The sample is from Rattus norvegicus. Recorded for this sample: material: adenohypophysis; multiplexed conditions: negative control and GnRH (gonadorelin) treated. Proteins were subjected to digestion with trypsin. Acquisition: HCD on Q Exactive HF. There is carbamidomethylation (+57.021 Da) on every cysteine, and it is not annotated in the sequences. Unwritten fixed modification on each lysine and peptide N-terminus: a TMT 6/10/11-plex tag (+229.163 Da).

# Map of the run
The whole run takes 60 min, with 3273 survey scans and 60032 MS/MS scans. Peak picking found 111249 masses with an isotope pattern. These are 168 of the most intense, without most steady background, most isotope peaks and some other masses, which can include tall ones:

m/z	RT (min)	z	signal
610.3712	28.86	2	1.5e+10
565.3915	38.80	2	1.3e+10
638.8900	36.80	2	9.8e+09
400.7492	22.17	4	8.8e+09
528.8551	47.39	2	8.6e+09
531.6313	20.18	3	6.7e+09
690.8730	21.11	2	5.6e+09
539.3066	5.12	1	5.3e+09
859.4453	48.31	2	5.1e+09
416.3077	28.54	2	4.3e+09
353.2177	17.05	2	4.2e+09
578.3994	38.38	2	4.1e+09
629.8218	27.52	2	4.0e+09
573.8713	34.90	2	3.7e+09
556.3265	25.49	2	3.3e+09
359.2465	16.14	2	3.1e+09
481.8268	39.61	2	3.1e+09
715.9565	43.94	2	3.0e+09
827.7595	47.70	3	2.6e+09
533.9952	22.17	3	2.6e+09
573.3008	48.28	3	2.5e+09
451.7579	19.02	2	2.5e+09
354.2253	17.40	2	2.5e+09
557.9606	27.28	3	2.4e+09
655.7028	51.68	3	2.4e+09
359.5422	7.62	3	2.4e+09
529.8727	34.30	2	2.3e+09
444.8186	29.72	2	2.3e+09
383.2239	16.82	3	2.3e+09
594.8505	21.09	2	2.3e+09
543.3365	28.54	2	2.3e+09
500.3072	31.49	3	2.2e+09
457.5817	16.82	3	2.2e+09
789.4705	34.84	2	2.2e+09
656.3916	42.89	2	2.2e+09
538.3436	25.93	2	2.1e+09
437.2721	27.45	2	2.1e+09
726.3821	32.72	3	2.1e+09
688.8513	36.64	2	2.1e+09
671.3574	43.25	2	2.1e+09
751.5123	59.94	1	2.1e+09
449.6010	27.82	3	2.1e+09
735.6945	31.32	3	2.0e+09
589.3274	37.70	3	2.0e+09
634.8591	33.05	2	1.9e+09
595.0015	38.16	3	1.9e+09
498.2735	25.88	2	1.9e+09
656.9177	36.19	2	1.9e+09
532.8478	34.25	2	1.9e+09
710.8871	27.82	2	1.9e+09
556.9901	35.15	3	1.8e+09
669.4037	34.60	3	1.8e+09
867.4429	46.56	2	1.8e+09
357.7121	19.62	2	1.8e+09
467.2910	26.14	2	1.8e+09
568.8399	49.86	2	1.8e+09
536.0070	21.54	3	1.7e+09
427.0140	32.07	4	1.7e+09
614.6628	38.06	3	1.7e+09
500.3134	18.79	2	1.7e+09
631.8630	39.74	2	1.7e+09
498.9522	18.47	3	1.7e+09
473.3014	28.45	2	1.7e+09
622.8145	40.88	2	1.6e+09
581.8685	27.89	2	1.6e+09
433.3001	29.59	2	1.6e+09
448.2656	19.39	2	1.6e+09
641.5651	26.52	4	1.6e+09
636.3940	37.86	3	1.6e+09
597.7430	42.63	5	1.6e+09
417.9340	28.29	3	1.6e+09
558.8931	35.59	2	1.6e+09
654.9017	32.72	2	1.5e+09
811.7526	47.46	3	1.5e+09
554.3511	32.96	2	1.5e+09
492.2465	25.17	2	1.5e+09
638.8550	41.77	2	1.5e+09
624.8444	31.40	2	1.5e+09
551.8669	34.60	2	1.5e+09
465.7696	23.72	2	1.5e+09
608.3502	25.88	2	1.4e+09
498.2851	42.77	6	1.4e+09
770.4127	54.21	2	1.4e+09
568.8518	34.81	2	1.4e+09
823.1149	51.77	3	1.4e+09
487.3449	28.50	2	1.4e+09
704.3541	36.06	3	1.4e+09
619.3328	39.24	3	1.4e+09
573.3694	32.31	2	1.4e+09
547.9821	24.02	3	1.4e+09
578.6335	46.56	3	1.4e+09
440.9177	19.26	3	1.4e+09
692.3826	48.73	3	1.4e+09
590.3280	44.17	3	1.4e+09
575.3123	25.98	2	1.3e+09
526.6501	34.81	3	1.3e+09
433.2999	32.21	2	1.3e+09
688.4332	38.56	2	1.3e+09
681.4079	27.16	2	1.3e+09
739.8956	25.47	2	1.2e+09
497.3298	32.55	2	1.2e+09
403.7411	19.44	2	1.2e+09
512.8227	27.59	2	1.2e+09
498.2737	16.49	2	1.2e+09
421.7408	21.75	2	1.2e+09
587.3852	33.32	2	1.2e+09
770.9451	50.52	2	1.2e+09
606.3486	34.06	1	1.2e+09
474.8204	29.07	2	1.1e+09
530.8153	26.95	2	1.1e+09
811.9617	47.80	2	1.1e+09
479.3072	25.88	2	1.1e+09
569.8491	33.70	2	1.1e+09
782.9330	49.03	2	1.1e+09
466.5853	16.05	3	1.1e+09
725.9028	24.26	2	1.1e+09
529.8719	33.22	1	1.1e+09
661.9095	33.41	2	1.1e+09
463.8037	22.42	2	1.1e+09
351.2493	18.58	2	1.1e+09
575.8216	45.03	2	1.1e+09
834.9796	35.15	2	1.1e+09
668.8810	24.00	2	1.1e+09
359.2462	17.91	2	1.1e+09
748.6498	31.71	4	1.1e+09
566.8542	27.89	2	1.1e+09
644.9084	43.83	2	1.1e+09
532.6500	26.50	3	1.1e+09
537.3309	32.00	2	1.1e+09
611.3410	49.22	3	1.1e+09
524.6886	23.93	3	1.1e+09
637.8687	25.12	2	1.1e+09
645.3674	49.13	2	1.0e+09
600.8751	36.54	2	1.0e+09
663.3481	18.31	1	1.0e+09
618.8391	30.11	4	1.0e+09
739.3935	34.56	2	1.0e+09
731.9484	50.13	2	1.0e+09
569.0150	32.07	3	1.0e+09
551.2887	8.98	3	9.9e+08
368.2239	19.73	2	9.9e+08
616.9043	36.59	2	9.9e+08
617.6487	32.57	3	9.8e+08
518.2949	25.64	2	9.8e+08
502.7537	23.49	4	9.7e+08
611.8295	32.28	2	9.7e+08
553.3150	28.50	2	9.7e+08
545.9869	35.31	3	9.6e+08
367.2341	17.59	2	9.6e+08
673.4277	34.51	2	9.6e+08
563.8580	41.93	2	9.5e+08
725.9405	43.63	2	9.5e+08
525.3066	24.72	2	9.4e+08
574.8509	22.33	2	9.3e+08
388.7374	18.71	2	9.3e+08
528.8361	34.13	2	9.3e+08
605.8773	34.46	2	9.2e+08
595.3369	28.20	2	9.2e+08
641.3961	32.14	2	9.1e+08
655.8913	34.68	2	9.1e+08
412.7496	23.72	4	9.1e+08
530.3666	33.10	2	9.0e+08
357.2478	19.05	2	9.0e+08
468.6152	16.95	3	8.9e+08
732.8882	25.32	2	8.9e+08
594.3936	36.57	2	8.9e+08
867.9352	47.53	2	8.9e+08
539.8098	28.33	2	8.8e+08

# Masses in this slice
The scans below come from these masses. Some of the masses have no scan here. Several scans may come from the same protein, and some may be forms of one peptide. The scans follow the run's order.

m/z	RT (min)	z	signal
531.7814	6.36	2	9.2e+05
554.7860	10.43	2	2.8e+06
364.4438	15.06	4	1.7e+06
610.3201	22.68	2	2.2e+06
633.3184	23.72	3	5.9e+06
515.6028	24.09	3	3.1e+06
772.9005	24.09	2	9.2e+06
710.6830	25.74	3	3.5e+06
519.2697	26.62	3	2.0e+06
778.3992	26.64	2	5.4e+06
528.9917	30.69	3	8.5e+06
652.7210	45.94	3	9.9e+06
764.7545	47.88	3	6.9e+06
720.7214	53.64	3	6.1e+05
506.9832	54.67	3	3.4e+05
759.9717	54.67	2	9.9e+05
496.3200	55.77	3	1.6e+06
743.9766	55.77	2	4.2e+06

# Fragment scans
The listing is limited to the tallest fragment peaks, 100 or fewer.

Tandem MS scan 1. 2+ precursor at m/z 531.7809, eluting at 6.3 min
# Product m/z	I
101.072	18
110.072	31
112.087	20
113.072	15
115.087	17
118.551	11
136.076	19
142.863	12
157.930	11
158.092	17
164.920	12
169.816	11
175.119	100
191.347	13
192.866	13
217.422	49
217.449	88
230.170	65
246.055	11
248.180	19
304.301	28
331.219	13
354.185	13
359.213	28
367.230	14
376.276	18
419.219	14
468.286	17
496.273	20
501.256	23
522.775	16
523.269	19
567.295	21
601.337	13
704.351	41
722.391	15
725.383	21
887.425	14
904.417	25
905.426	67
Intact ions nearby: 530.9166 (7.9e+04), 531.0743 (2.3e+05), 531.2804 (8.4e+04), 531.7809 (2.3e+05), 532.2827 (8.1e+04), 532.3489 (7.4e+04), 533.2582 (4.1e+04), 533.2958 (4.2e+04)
Fragment ions:
- 175.119: y1 +R
- 567.295: y5
- 704.351: y6 +H
- 359.213: b1 +E
- 496.273: b2 +H
- 725.383: b5 +AGT
- 158.092: y1-NH3
- 354.185: b5-H2O++
- 331.219: a1
- 522.775: precursor-H2O++
- 523.269: precursor-NH3++
- 110.072: Imm-H
- 112.087: Imm-R-NH3
- 136.076: Imm-Y
- 230.170: tag ion
Assignment: EHAGTYR
Confidence in the match: 50%

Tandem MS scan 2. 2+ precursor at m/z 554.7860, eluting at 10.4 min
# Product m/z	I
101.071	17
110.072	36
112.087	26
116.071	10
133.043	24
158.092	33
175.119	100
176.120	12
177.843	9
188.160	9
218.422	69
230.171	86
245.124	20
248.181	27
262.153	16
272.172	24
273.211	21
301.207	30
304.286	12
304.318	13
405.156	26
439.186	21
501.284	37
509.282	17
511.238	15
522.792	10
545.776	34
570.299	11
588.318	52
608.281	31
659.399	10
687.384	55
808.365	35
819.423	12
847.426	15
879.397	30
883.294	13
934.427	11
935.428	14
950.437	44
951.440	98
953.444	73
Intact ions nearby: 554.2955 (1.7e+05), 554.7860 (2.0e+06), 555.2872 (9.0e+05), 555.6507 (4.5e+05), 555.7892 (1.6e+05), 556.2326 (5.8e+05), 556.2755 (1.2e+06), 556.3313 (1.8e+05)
Fragment ions:
- 175.119: y1 +R
- 262.153: y2 +S
- 608.281: y5 +SVC
- 808.365: y7 +AE
- 301.207: b1 +A
- 501.284: b3 +AE
- 588.318: b4 +S
- 687.384: b5 +V
- 847.426: b6 +C
- 158.092: y1-NH3
- 245.124: y2-NH3
- 405.156: y3-NH3
- 570.299: b4-H2O
- 273.211: a1
- 819.423: a6
- 545.776: precursor-H2O++
- 112.087: Imm-R-NH3
- 133.043: Imm-C(cam)
- 230.171: tag ion
Assignment: AAESVCSR
Confidence in the match: 99%

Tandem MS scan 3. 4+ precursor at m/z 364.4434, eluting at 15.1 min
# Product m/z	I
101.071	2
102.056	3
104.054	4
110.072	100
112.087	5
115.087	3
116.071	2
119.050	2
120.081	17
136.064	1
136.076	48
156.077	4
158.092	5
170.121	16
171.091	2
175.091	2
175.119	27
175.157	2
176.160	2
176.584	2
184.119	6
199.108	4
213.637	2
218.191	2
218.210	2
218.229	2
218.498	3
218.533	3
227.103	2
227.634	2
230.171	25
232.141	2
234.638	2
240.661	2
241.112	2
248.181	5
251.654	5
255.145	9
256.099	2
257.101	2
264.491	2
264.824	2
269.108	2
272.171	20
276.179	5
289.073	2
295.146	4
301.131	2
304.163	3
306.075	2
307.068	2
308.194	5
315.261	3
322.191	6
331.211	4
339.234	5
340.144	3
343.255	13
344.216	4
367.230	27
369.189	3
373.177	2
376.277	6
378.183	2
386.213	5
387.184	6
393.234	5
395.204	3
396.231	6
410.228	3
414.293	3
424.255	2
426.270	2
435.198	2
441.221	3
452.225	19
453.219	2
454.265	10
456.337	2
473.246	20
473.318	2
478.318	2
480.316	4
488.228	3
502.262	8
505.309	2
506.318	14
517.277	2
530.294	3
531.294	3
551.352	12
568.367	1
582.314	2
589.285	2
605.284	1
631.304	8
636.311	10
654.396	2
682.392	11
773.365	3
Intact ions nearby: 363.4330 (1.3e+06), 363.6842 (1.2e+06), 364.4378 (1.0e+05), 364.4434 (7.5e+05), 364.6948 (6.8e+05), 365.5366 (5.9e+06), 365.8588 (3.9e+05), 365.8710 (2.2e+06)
Fragment ions:
- 175.119: y1 +R
- 272.171: y2 +P
- 386.213: y3 +N
- 473.246: y4 +S
- 636.311: y5 +Y
- 773.365: y6 +H
- 387.184: y6++
- 488.228: y8++ +AM
- 367.230: b1 +H
- 184.119: b1++
- 480.316: b2 +I
- 240.661: b2++
- 551.352: b3 +A
- 276.179: b3++
- 682.392: b4 +M
- 410.228: b5++ +H
- 395.204: b8+++ +YSN
- 158.092: y1-NH3
- 255.145: y2-NH3
- 369.189: y3-NH3
- 378.183: y6-H2O++
- 339.234: a1
- 654.396: a4
- 241.112: internal MH-CO
- 269.108: internal MH
- 301.131: internal HY
- 340.144: internal AMH
- 104.054: Imm-M
- 110.072: Imm-H
- 112.087: Imm-R-NH3
- 136.076: Imm-Y
- 230.171: tag ion
Assignment: HIAMHYSNPR
Confidence in the match: 99%

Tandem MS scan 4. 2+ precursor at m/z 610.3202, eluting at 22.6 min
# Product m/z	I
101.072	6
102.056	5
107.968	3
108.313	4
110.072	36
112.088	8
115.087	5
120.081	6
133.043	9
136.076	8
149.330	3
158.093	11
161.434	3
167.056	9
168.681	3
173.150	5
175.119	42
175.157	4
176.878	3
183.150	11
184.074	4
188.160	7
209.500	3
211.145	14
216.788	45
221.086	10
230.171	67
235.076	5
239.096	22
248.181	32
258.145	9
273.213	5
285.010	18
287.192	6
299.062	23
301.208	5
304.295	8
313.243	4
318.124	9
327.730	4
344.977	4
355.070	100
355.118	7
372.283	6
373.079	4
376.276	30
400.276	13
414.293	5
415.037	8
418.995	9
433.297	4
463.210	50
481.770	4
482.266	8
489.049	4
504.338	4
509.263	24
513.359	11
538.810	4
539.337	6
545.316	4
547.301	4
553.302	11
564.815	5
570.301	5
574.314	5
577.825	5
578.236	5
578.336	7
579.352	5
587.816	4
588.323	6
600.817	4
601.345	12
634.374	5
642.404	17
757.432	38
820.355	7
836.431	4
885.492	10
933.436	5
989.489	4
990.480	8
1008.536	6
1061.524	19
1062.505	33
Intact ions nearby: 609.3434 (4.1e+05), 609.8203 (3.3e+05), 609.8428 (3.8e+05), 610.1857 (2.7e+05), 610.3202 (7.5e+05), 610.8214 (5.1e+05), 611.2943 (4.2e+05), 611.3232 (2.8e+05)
Fragment ions:
- 175.119: y1 +R
- 463.210: y3 +QC
- 578.236: y4 +D
- 820.355: y6 +LE
- 287.192: b1 +G
- 400.276: b2 +I
- 513.359: b3 +L
- 642.404: b4 +E
- 757.432: b5 +D
- 885.492: b6 +Q
- 158.093: y1-NH3
- 318.124: y2-NH3
- 372.283: a2
- 101.072: Imm-Q
- 102.056: Imm-E
- 112.088: Imm-R-NH3
- 133.043: Imm-C(cam)
- 230.171: tag ion
Assignment: GILEDQCR
Confidence in the match: 99%

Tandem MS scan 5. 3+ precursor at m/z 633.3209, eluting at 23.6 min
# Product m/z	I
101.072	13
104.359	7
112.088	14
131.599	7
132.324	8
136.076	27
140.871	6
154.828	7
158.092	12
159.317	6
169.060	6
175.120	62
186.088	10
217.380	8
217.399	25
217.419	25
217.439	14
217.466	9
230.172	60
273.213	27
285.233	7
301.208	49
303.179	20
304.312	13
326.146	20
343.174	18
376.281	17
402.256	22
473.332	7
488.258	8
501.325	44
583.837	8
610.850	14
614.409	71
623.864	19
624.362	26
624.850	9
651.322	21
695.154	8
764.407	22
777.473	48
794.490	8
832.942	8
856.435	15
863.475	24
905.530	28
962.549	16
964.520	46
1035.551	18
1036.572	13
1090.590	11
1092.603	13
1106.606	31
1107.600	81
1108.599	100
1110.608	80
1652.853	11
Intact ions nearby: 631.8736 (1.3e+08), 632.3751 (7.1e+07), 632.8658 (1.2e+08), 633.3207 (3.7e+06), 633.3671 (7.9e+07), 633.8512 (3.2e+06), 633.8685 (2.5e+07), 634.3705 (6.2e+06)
Fragment ions: no ion series assigned
Assignment: no peptide assigned
Some peaks fit a peptide that may have been co-isolated: ATVLYQGQR, 2+, precursor 632.86. Ions: y1 175.120, y2 303.179, b2 402.256, y4 488.258, b3 501.325, b4 614.409, y5 651.322, y6 764.407, b5 777.473, y7 863.475, b6 905.530, b7 962.549, y8 964.520

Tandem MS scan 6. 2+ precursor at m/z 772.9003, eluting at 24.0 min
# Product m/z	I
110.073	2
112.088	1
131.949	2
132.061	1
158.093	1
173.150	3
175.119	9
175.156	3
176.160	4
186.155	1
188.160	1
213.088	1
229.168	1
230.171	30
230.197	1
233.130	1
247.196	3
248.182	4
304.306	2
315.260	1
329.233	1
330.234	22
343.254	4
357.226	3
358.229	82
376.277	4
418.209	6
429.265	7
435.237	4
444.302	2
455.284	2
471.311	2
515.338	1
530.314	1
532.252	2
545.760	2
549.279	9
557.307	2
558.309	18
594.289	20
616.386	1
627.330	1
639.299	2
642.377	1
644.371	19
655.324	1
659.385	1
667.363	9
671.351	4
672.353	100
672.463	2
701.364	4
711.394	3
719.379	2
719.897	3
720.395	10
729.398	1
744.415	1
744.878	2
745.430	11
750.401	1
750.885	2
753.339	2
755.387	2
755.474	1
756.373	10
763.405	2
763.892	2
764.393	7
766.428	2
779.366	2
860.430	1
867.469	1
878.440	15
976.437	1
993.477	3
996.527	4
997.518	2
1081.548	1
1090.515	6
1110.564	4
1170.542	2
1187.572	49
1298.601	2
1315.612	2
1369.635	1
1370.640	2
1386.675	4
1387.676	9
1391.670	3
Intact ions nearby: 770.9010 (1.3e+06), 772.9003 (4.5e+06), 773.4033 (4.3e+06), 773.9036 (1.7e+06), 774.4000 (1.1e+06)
Fragment ions:
- 175.119: y1 +R
- 435.237: y3 +PY
- 549.279: y4 +N
- 779.366: y6 +TE
- 878.440: y7 +V
- 993.477: y8 +D
- 1090.515: y9 +P
- 545.760: y9++
- 1187.572: y10 +P
- 594.289: y10++
- 358.229: b1 +Q
- 455.284: b2 +P
- 667.363: b4 +PD
- 766.428: b5 +V
- 867.469: b6 +T
- 996.527: b7 +E
- 1110.564: b8 +N
- 158.093: y1-NH3
- 418.209: y3-NH3
- 532.252: y4-NH3
- 860.430: y7-H2O
- 976.437: y8-NH3
- 1170.542: y10-NH3
- 330.234: a1
- 763.892: precursor-H2O++
- 764.393: precursor-NH3++
- 213.088: internal PD
- 639.299: internal PPDVTE
- 112.088: Imm-R-NH3
- 230.171: tag ion
Assignment: QPPDVTENPYR
Confidence in the match: 99%

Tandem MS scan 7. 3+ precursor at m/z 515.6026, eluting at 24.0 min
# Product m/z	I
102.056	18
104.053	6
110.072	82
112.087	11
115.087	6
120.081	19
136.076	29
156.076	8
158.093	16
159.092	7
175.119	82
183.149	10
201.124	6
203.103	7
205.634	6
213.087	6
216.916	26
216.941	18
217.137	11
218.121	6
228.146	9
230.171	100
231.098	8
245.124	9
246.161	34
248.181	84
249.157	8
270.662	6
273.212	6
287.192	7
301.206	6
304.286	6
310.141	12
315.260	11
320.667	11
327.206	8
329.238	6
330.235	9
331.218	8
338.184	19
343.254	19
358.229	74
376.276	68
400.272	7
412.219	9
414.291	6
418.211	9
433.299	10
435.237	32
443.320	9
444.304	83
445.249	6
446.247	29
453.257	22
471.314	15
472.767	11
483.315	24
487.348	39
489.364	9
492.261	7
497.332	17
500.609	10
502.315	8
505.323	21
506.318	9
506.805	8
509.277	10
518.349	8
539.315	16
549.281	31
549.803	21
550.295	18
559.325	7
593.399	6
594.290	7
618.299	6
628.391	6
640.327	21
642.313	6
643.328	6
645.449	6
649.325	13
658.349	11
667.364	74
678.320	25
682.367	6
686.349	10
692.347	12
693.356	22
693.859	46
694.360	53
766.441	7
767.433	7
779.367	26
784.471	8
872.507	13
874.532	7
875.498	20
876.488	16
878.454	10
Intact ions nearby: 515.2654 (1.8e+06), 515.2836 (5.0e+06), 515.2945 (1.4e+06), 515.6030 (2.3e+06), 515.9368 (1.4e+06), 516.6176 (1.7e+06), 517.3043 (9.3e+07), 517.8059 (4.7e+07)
Same neutral mass as scan 6, at another charge and at about the same time. Shared peaks include that scan's b1, b4, b5, y1, y3, y4, y6 and y10++.
Fragment ions:
- 175.119: y1 +R
- 338.184: y2 +Y
- 435.237: y3 +P
- 218.121: y3++
- 549.281: y4 +N
- 678.320: y5 +E
- 779.367: y6 +T
- 594.290: y10++
- 358.229: b1 +Q
- 667.364: b4 +PPD
- 766.441: b5 +V
- 158.093: y1-NH3
- 418.211: y3-NH3
- 330.235: a1
- 310.141: internal PPD
- 102.056: Imm-E
- 112.087: Imm-R-NH3
- 136.076: Imm-Y
- 230.171: tag ion
Assignment: QPPDVTENPYR
Confidence in the match: 99%

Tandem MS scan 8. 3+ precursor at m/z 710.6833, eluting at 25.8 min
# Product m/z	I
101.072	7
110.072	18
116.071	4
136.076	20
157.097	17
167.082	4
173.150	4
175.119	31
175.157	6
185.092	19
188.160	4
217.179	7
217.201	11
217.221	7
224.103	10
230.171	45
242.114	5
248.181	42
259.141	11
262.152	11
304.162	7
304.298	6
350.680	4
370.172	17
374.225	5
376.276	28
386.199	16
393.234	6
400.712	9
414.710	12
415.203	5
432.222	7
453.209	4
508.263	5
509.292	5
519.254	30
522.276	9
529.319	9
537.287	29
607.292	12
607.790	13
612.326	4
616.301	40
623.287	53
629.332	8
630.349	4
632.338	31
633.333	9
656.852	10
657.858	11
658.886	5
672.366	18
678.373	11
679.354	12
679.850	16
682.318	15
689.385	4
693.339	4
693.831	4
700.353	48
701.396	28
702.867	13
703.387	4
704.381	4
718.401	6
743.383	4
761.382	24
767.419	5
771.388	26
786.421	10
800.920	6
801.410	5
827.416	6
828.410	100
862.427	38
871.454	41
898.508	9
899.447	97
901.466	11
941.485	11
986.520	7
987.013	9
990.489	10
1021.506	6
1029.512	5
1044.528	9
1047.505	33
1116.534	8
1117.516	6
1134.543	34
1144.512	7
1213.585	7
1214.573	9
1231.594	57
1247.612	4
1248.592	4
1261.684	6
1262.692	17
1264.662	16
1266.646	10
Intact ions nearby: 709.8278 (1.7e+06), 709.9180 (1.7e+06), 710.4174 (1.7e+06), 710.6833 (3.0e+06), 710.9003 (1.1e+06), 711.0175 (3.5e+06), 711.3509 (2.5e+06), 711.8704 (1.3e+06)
Fragment ions:
- 175.119: y1 +R
- 304.162: y2 +E
- 432.222: y3 +Q
- 519.254: y4 +S
- 632.338: y5 +L
- 761.382: y6 +E
- 862.427: y7 +T
- 990.489: y8 +Q
- 1047.505: y9 +G
- 1134.543: y10 +S
- 1231.594: y11 +P
- 616.301: y11++
- 374.225: b2 +GS
- 537.287: b3 +Y
- 700.353: b4 +Y
- 771.388: b5 +A
- 828.410: b6 +G
- 899.447: b7 +A
- 1116.534: y10-H2O
- 1117.516: y10-NH3
- 1213.585: y11-H2O
- 1214.573: y11-NH3
- 607.292: y11-H2O++
- 607.790: y11-NH3++
- 509.292: a3
- 871.454: a7
- 157.097: internal PS-CO
- 167.082: internal PS-H2O
- 185.092: internal PS
- 224.103: internal PSG-H2O
- 242.114: internal PSG
- 370.172: internal PSGQ
- 101.072: Imm-Q
- 136.076: Imm-Y
- 230.171: tag ion
Assignment: GSYYAGAPSGQTELSQER
Confidence in the match: 99%

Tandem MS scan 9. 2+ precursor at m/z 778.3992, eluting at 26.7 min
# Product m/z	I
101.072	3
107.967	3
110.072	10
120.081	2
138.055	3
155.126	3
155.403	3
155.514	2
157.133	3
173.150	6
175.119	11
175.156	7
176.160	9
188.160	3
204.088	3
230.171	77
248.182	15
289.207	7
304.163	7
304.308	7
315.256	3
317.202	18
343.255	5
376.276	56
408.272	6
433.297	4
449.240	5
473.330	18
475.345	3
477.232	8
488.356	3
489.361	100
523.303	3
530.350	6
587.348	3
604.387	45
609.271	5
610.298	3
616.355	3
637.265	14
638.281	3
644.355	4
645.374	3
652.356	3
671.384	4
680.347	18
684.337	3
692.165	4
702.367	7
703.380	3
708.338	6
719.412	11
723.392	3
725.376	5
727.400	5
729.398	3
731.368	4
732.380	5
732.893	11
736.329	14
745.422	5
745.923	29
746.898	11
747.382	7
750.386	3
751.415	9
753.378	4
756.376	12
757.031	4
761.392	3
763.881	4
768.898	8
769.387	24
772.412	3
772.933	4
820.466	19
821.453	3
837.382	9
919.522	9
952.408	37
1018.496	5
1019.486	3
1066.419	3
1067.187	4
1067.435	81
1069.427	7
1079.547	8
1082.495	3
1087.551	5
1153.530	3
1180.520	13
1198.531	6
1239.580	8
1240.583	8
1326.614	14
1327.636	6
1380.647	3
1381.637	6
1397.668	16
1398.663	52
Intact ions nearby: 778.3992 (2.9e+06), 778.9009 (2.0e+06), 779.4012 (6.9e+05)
Fragment ions:
- 376.276: y1 +K
- 489.361: y2 +I
- 604.387: y3 +D
- 719.412: y4 +D
- 820.466: y5 +T
- 919.522: y6 +V
- 1239.580: y8 +CC
- 317.202: b1 +S
- 477.232: b2 +C
- 637.265: b3 +C
- 736.329: b4 +V
- 837.382: b5 +T
- 952.408: b6 +D
- 1067.435: b7 +D
- 1180.520: b8 +I
- 289.207: a1
- 449.240: a2
- 609.271: a3
- 708.338: a4
- 769.387: precursor-H2O++
- 230.171: tag ion
- 1240.583: y8 M+1
Assignment: SCCVTDDIK
Confidence in the match: 99%

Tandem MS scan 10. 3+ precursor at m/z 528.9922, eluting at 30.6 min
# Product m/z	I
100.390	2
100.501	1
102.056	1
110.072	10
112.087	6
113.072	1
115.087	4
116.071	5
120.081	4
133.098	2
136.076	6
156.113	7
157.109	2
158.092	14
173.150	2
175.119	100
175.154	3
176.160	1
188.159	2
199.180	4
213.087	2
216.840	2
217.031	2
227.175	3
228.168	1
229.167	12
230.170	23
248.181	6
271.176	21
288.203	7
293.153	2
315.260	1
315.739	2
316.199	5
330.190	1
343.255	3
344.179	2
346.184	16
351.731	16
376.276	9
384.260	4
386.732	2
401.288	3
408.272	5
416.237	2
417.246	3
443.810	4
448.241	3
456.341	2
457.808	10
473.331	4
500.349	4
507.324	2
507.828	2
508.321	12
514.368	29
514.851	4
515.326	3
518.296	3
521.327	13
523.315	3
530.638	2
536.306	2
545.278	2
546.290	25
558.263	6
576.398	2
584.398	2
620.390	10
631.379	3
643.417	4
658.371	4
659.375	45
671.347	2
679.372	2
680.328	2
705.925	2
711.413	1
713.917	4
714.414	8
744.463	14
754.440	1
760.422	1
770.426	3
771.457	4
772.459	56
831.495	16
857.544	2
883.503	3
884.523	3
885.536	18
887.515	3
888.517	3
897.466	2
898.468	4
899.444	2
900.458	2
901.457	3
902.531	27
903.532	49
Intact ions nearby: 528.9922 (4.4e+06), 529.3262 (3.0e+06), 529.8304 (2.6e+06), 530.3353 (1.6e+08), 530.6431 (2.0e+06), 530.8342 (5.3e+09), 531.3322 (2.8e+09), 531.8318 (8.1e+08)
Fragment ions:
- 175.119: y1 +R
- 346.184: y3 +GN
- 558.263: y5 +PD
- 671.347: y6 +L
- 883.503: y8 +LV
- 351.731: b2++ +KD
- 408.272: b3++ +L
- 457.808: b4++ +V
- 620.390: b7++ +LPD
- 705.925: b9++ +GN
- 157.109: y1-H2O
- 158.092: y1-NH3
- 523.315: precursor-NH3+++
- 112.087: Imm-R-NH3
- 230.170: tag ion
Assignment: KDLVLPDGNR
Confidence in the match: 90%

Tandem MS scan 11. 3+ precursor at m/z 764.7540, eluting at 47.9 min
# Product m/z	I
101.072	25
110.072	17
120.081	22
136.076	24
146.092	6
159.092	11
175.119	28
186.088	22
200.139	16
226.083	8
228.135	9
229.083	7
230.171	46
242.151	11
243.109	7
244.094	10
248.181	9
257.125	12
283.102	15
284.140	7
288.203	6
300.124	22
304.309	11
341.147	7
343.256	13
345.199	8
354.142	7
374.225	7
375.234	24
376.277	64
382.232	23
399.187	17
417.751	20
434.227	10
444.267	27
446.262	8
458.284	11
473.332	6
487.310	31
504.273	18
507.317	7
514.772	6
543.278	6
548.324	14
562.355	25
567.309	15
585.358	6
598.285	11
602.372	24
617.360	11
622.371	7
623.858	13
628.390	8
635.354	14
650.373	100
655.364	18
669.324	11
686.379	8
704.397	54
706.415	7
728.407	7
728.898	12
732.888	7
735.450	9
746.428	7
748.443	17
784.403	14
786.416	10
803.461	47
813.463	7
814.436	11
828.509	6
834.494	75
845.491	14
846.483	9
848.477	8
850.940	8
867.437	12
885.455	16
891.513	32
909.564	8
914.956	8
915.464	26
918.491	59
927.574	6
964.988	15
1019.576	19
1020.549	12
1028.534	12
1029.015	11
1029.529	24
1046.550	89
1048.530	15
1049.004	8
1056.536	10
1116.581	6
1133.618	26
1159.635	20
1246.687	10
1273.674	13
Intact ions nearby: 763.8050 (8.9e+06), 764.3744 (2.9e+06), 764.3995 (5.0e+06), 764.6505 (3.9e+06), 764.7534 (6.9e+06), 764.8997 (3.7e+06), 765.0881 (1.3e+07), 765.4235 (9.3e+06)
Fragment ions:
- 175.119: y1 +R
- 288.203: y2 +L
- 375.234: y3 +S
- 504.273: y4 +E
- 617.360: y5 +L
- 704.397: y6 +S
- 803.461: y7 +V
- 918.491: y8 +D
- 1046.550: y9 +Q
- 1159.635: y10 +I
- 1273.674: y11 +N
- 374.225: b2 +GS
- 487.310: b3 +I
- 650.373: b4 +Y
- 834.494: b6 +LA
- 891.513: b7 +G
- 1019.576: b8 +Q
- 1133.618: b9 +N
- 1246.687: b10 +I
- 686.379: y6-H2O
- 1028.534: y9-H2O
- 1029.529: y9-NH3
- 514.772: y9-H2O++
- 1116.581: b9-NH3
- 186.088: internal GQ
- 200.139: internal NI-CO
- 228.135: internal NI
- 242.151: internal IQ
- 243.109: internal QN
- 244.094: internal QD
- 257.125: internal AGQ
- 101.072: Imm-Q
- 136.076: Imm-Y
- 230.171: tag ion
Assignment: GSIYLAGQNIQDVSLESLR
Confidence in the match: 99%

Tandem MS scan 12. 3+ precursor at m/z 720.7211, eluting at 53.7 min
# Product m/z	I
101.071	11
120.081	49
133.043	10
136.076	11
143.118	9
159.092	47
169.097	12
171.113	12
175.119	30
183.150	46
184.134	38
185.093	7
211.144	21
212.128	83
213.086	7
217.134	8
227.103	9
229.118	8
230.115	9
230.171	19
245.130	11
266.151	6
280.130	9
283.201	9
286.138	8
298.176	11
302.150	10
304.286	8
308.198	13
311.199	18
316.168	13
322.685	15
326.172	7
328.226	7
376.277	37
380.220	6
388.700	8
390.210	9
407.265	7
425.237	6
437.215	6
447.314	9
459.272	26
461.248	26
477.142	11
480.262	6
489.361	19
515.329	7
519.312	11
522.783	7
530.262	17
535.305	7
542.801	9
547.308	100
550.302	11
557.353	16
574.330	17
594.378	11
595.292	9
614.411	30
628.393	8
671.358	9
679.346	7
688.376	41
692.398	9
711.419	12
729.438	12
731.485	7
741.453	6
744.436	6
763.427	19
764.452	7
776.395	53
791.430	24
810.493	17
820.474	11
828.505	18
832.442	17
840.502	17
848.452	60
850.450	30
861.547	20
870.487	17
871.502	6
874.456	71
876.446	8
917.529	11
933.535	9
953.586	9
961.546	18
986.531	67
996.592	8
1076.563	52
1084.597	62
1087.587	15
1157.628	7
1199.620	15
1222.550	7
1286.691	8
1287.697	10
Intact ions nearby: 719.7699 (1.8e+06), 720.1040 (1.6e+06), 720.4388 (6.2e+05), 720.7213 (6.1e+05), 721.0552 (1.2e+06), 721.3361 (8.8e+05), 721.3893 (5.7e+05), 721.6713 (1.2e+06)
Fragment ions:
- 175.119: y1 +R
- 390.210: y3 +TN
- 461.248: y4 +A
- 574.330: y5 +L
- 688.376: y6 +N
- 874.456: y7 +W
- 1084.597: y9 +PI
- 542.801: y9++
- 1199.620: y10 +D
- 547.308: b3 +GPY
- 791.430: b5 +PF
- 848.452: b6 +G
- 961.546: b7 +I
- 1076.563: b8 +D
- 1286.691: b10 +PI
- 519.312: a3
- 302.150: internal PFG
- 326.172: internal IDP
- 530.262: internal PFGID
- 120.081: Imm-F
- 136.076: Imm-Y
- 159.092: Imm-W
- 230.171: tag ion
- 1287.697: b10 M+1
Assignment: GPYPFGIDPIWNLATNR
Confidence in the match: 99%

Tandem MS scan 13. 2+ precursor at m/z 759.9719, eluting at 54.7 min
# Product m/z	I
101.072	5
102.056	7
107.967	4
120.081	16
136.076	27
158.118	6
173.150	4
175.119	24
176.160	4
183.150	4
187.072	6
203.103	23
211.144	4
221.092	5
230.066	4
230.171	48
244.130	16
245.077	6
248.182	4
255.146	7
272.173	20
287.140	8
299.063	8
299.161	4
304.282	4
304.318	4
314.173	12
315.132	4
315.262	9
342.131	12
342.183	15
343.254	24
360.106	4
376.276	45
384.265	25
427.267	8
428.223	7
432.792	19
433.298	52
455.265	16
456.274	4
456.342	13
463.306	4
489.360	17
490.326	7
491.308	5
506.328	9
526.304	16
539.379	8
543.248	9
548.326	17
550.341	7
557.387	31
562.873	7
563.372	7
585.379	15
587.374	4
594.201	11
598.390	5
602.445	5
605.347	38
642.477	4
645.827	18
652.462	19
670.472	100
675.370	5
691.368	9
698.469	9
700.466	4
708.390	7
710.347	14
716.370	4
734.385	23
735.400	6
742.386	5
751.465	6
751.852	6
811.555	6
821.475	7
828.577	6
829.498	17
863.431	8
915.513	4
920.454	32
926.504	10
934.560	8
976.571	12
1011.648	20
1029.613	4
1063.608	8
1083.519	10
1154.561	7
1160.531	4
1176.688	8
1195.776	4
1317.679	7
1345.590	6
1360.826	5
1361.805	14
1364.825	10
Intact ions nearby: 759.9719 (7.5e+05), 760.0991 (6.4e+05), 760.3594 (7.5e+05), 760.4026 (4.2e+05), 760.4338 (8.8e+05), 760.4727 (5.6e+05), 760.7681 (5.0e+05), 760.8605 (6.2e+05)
Fragment ions:
- 376.276: y1 +K
- 490.326: y2 +N
- 708.390: y3 +W[Dioxidation]
- 821.475: y4 +L
- 934.560: y5 +L
- 1063.608: y6 +E
- 1176.688: y7 +L
- 343.254: b1 +L
- 456.342: b2 +L
- 585.379: b3 +E
- 698.469: b4 +L
- 811.555: b5 +L
- 1029.613: b6 +W[Dioxidation]
- 691.368: y3-NH3
- 315.262: a1
- 557.387: a3
- 670.472: a4
- 751.465: precursor-NH3++
- 102.056: Imm-E
- 230.171: tag ion
Assignment: LLELLW[Dioxidation]NK
Confidence in the match: 90%

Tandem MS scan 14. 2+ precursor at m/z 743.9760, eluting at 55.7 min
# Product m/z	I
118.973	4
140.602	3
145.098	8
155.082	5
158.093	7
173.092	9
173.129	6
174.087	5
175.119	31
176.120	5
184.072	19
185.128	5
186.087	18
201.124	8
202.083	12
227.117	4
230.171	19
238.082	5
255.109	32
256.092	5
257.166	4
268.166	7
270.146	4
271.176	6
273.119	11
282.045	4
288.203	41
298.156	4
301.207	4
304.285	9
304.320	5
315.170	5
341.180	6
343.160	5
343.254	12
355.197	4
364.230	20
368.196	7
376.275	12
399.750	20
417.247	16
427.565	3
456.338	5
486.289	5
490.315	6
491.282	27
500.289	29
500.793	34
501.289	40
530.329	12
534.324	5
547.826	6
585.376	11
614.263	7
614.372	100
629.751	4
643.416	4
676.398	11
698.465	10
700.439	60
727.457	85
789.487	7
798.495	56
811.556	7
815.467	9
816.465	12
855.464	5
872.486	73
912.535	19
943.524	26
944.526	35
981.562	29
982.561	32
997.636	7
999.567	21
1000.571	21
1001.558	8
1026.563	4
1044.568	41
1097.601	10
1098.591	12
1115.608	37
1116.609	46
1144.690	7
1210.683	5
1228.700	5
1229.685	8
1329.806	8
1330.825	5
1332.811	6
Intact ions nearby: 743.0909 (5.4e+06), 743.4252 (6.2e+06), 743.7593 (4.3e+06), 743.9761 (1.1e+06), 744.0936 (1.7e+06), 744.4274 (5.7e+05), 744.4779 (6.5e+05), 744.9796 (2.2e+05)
Against scan 13, this peptide measures about 31.99 Da lighter. Shared peaks include scan 13's b1, b2, b3, b4, b5, y1 and y2. Moved by the same mass: scan 13's b6 to 997.636, y3 to 676.398, y4 to 789.487, y7 to 1144.690.
Fragment ions:
- 376.275: y1 +K
- 490.315: y2 +N
- 676.398: y3 +W
- 789.487: y4 +L
- 1144.690: y7 +LEL
- 343.254: b1 +L
- 456.338: b2 +L
- 585.376: b3 +E
- 698.465: b4 +L
- 811.556: b5 +L
- 997.636: b6 +W
- 230.171: tag ion
Assignment: LLELLWNK
Confidence in the match: 90%

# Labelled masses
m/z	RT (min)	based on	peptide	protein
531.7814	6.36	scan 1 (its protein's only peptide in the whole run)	EHAGTYR (uncertain)	Icam5, if the peptide is right (rests on one peptide)
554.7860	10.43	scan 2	AAESVCSR	Tctn2
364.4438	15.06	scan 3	HIAMHYSNPR	Rbm5
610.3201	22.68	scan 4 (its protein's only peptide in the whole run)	GILEDQCR	Adat3 (rests on one peptide)
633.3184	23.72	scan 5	no label	-
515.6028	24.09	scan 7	QPPDVTENPYR	Cwf19l1
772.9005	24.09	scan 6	QPPDVTENPYR	Cwf19l1
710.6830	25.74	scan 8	GSYYAGAPSGQTELSQER	Ahdc1
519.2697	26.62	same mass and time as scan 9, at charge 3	SCCVTDDIK	Cwf19l1
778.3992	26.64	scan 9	SCCVTDDIK	Cwf19l1
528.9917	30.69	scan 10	KDLVLPDGNR	Rbm5
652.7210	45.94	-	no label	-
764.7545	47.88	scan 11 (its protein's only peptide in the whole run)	GSIYLAGQNIQDVSLESLR	Abcb7 (rests on one peptide)
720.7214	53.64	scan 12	GPYPFGIDPIWNLATNR	Tctn2
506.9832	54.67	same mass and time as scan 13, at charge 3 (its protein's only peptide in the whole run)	LLELLW[Dioxidation]NK	Cops5 (rests on one peptide)
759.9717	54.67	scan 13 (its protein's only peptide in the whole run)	LLELLW[Dioxidation]NK	Cops5 (rests on one peptide)
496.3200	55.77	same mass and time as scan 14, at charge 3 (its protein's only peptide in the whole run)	LLELLWNK	Cops5 (rests on one peptide)
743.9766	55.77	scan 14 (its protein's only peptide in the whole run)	LLELLWNK	Cops5 (rests on one peptide)

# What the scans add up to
- Scans 2 and 12: 2 peptides of Cc1-3 (Tctn2, Q7TP16). These scans cover residues 640-647 and 838-854 of its 1259 residues.
- Scans 3 and 10: 2 peptides of RNA-binding protein 5 (Rbm5, B2GV05). These scans cover residues 170-179 and 318-327 of its 815 residues.
- Scans 6, 7 and 9: 2 peptides of CWF19-like protein 1 (Cwf19l1, A6JHE9). These scans cover residues 257-267 and 424-432 of its 537 residues.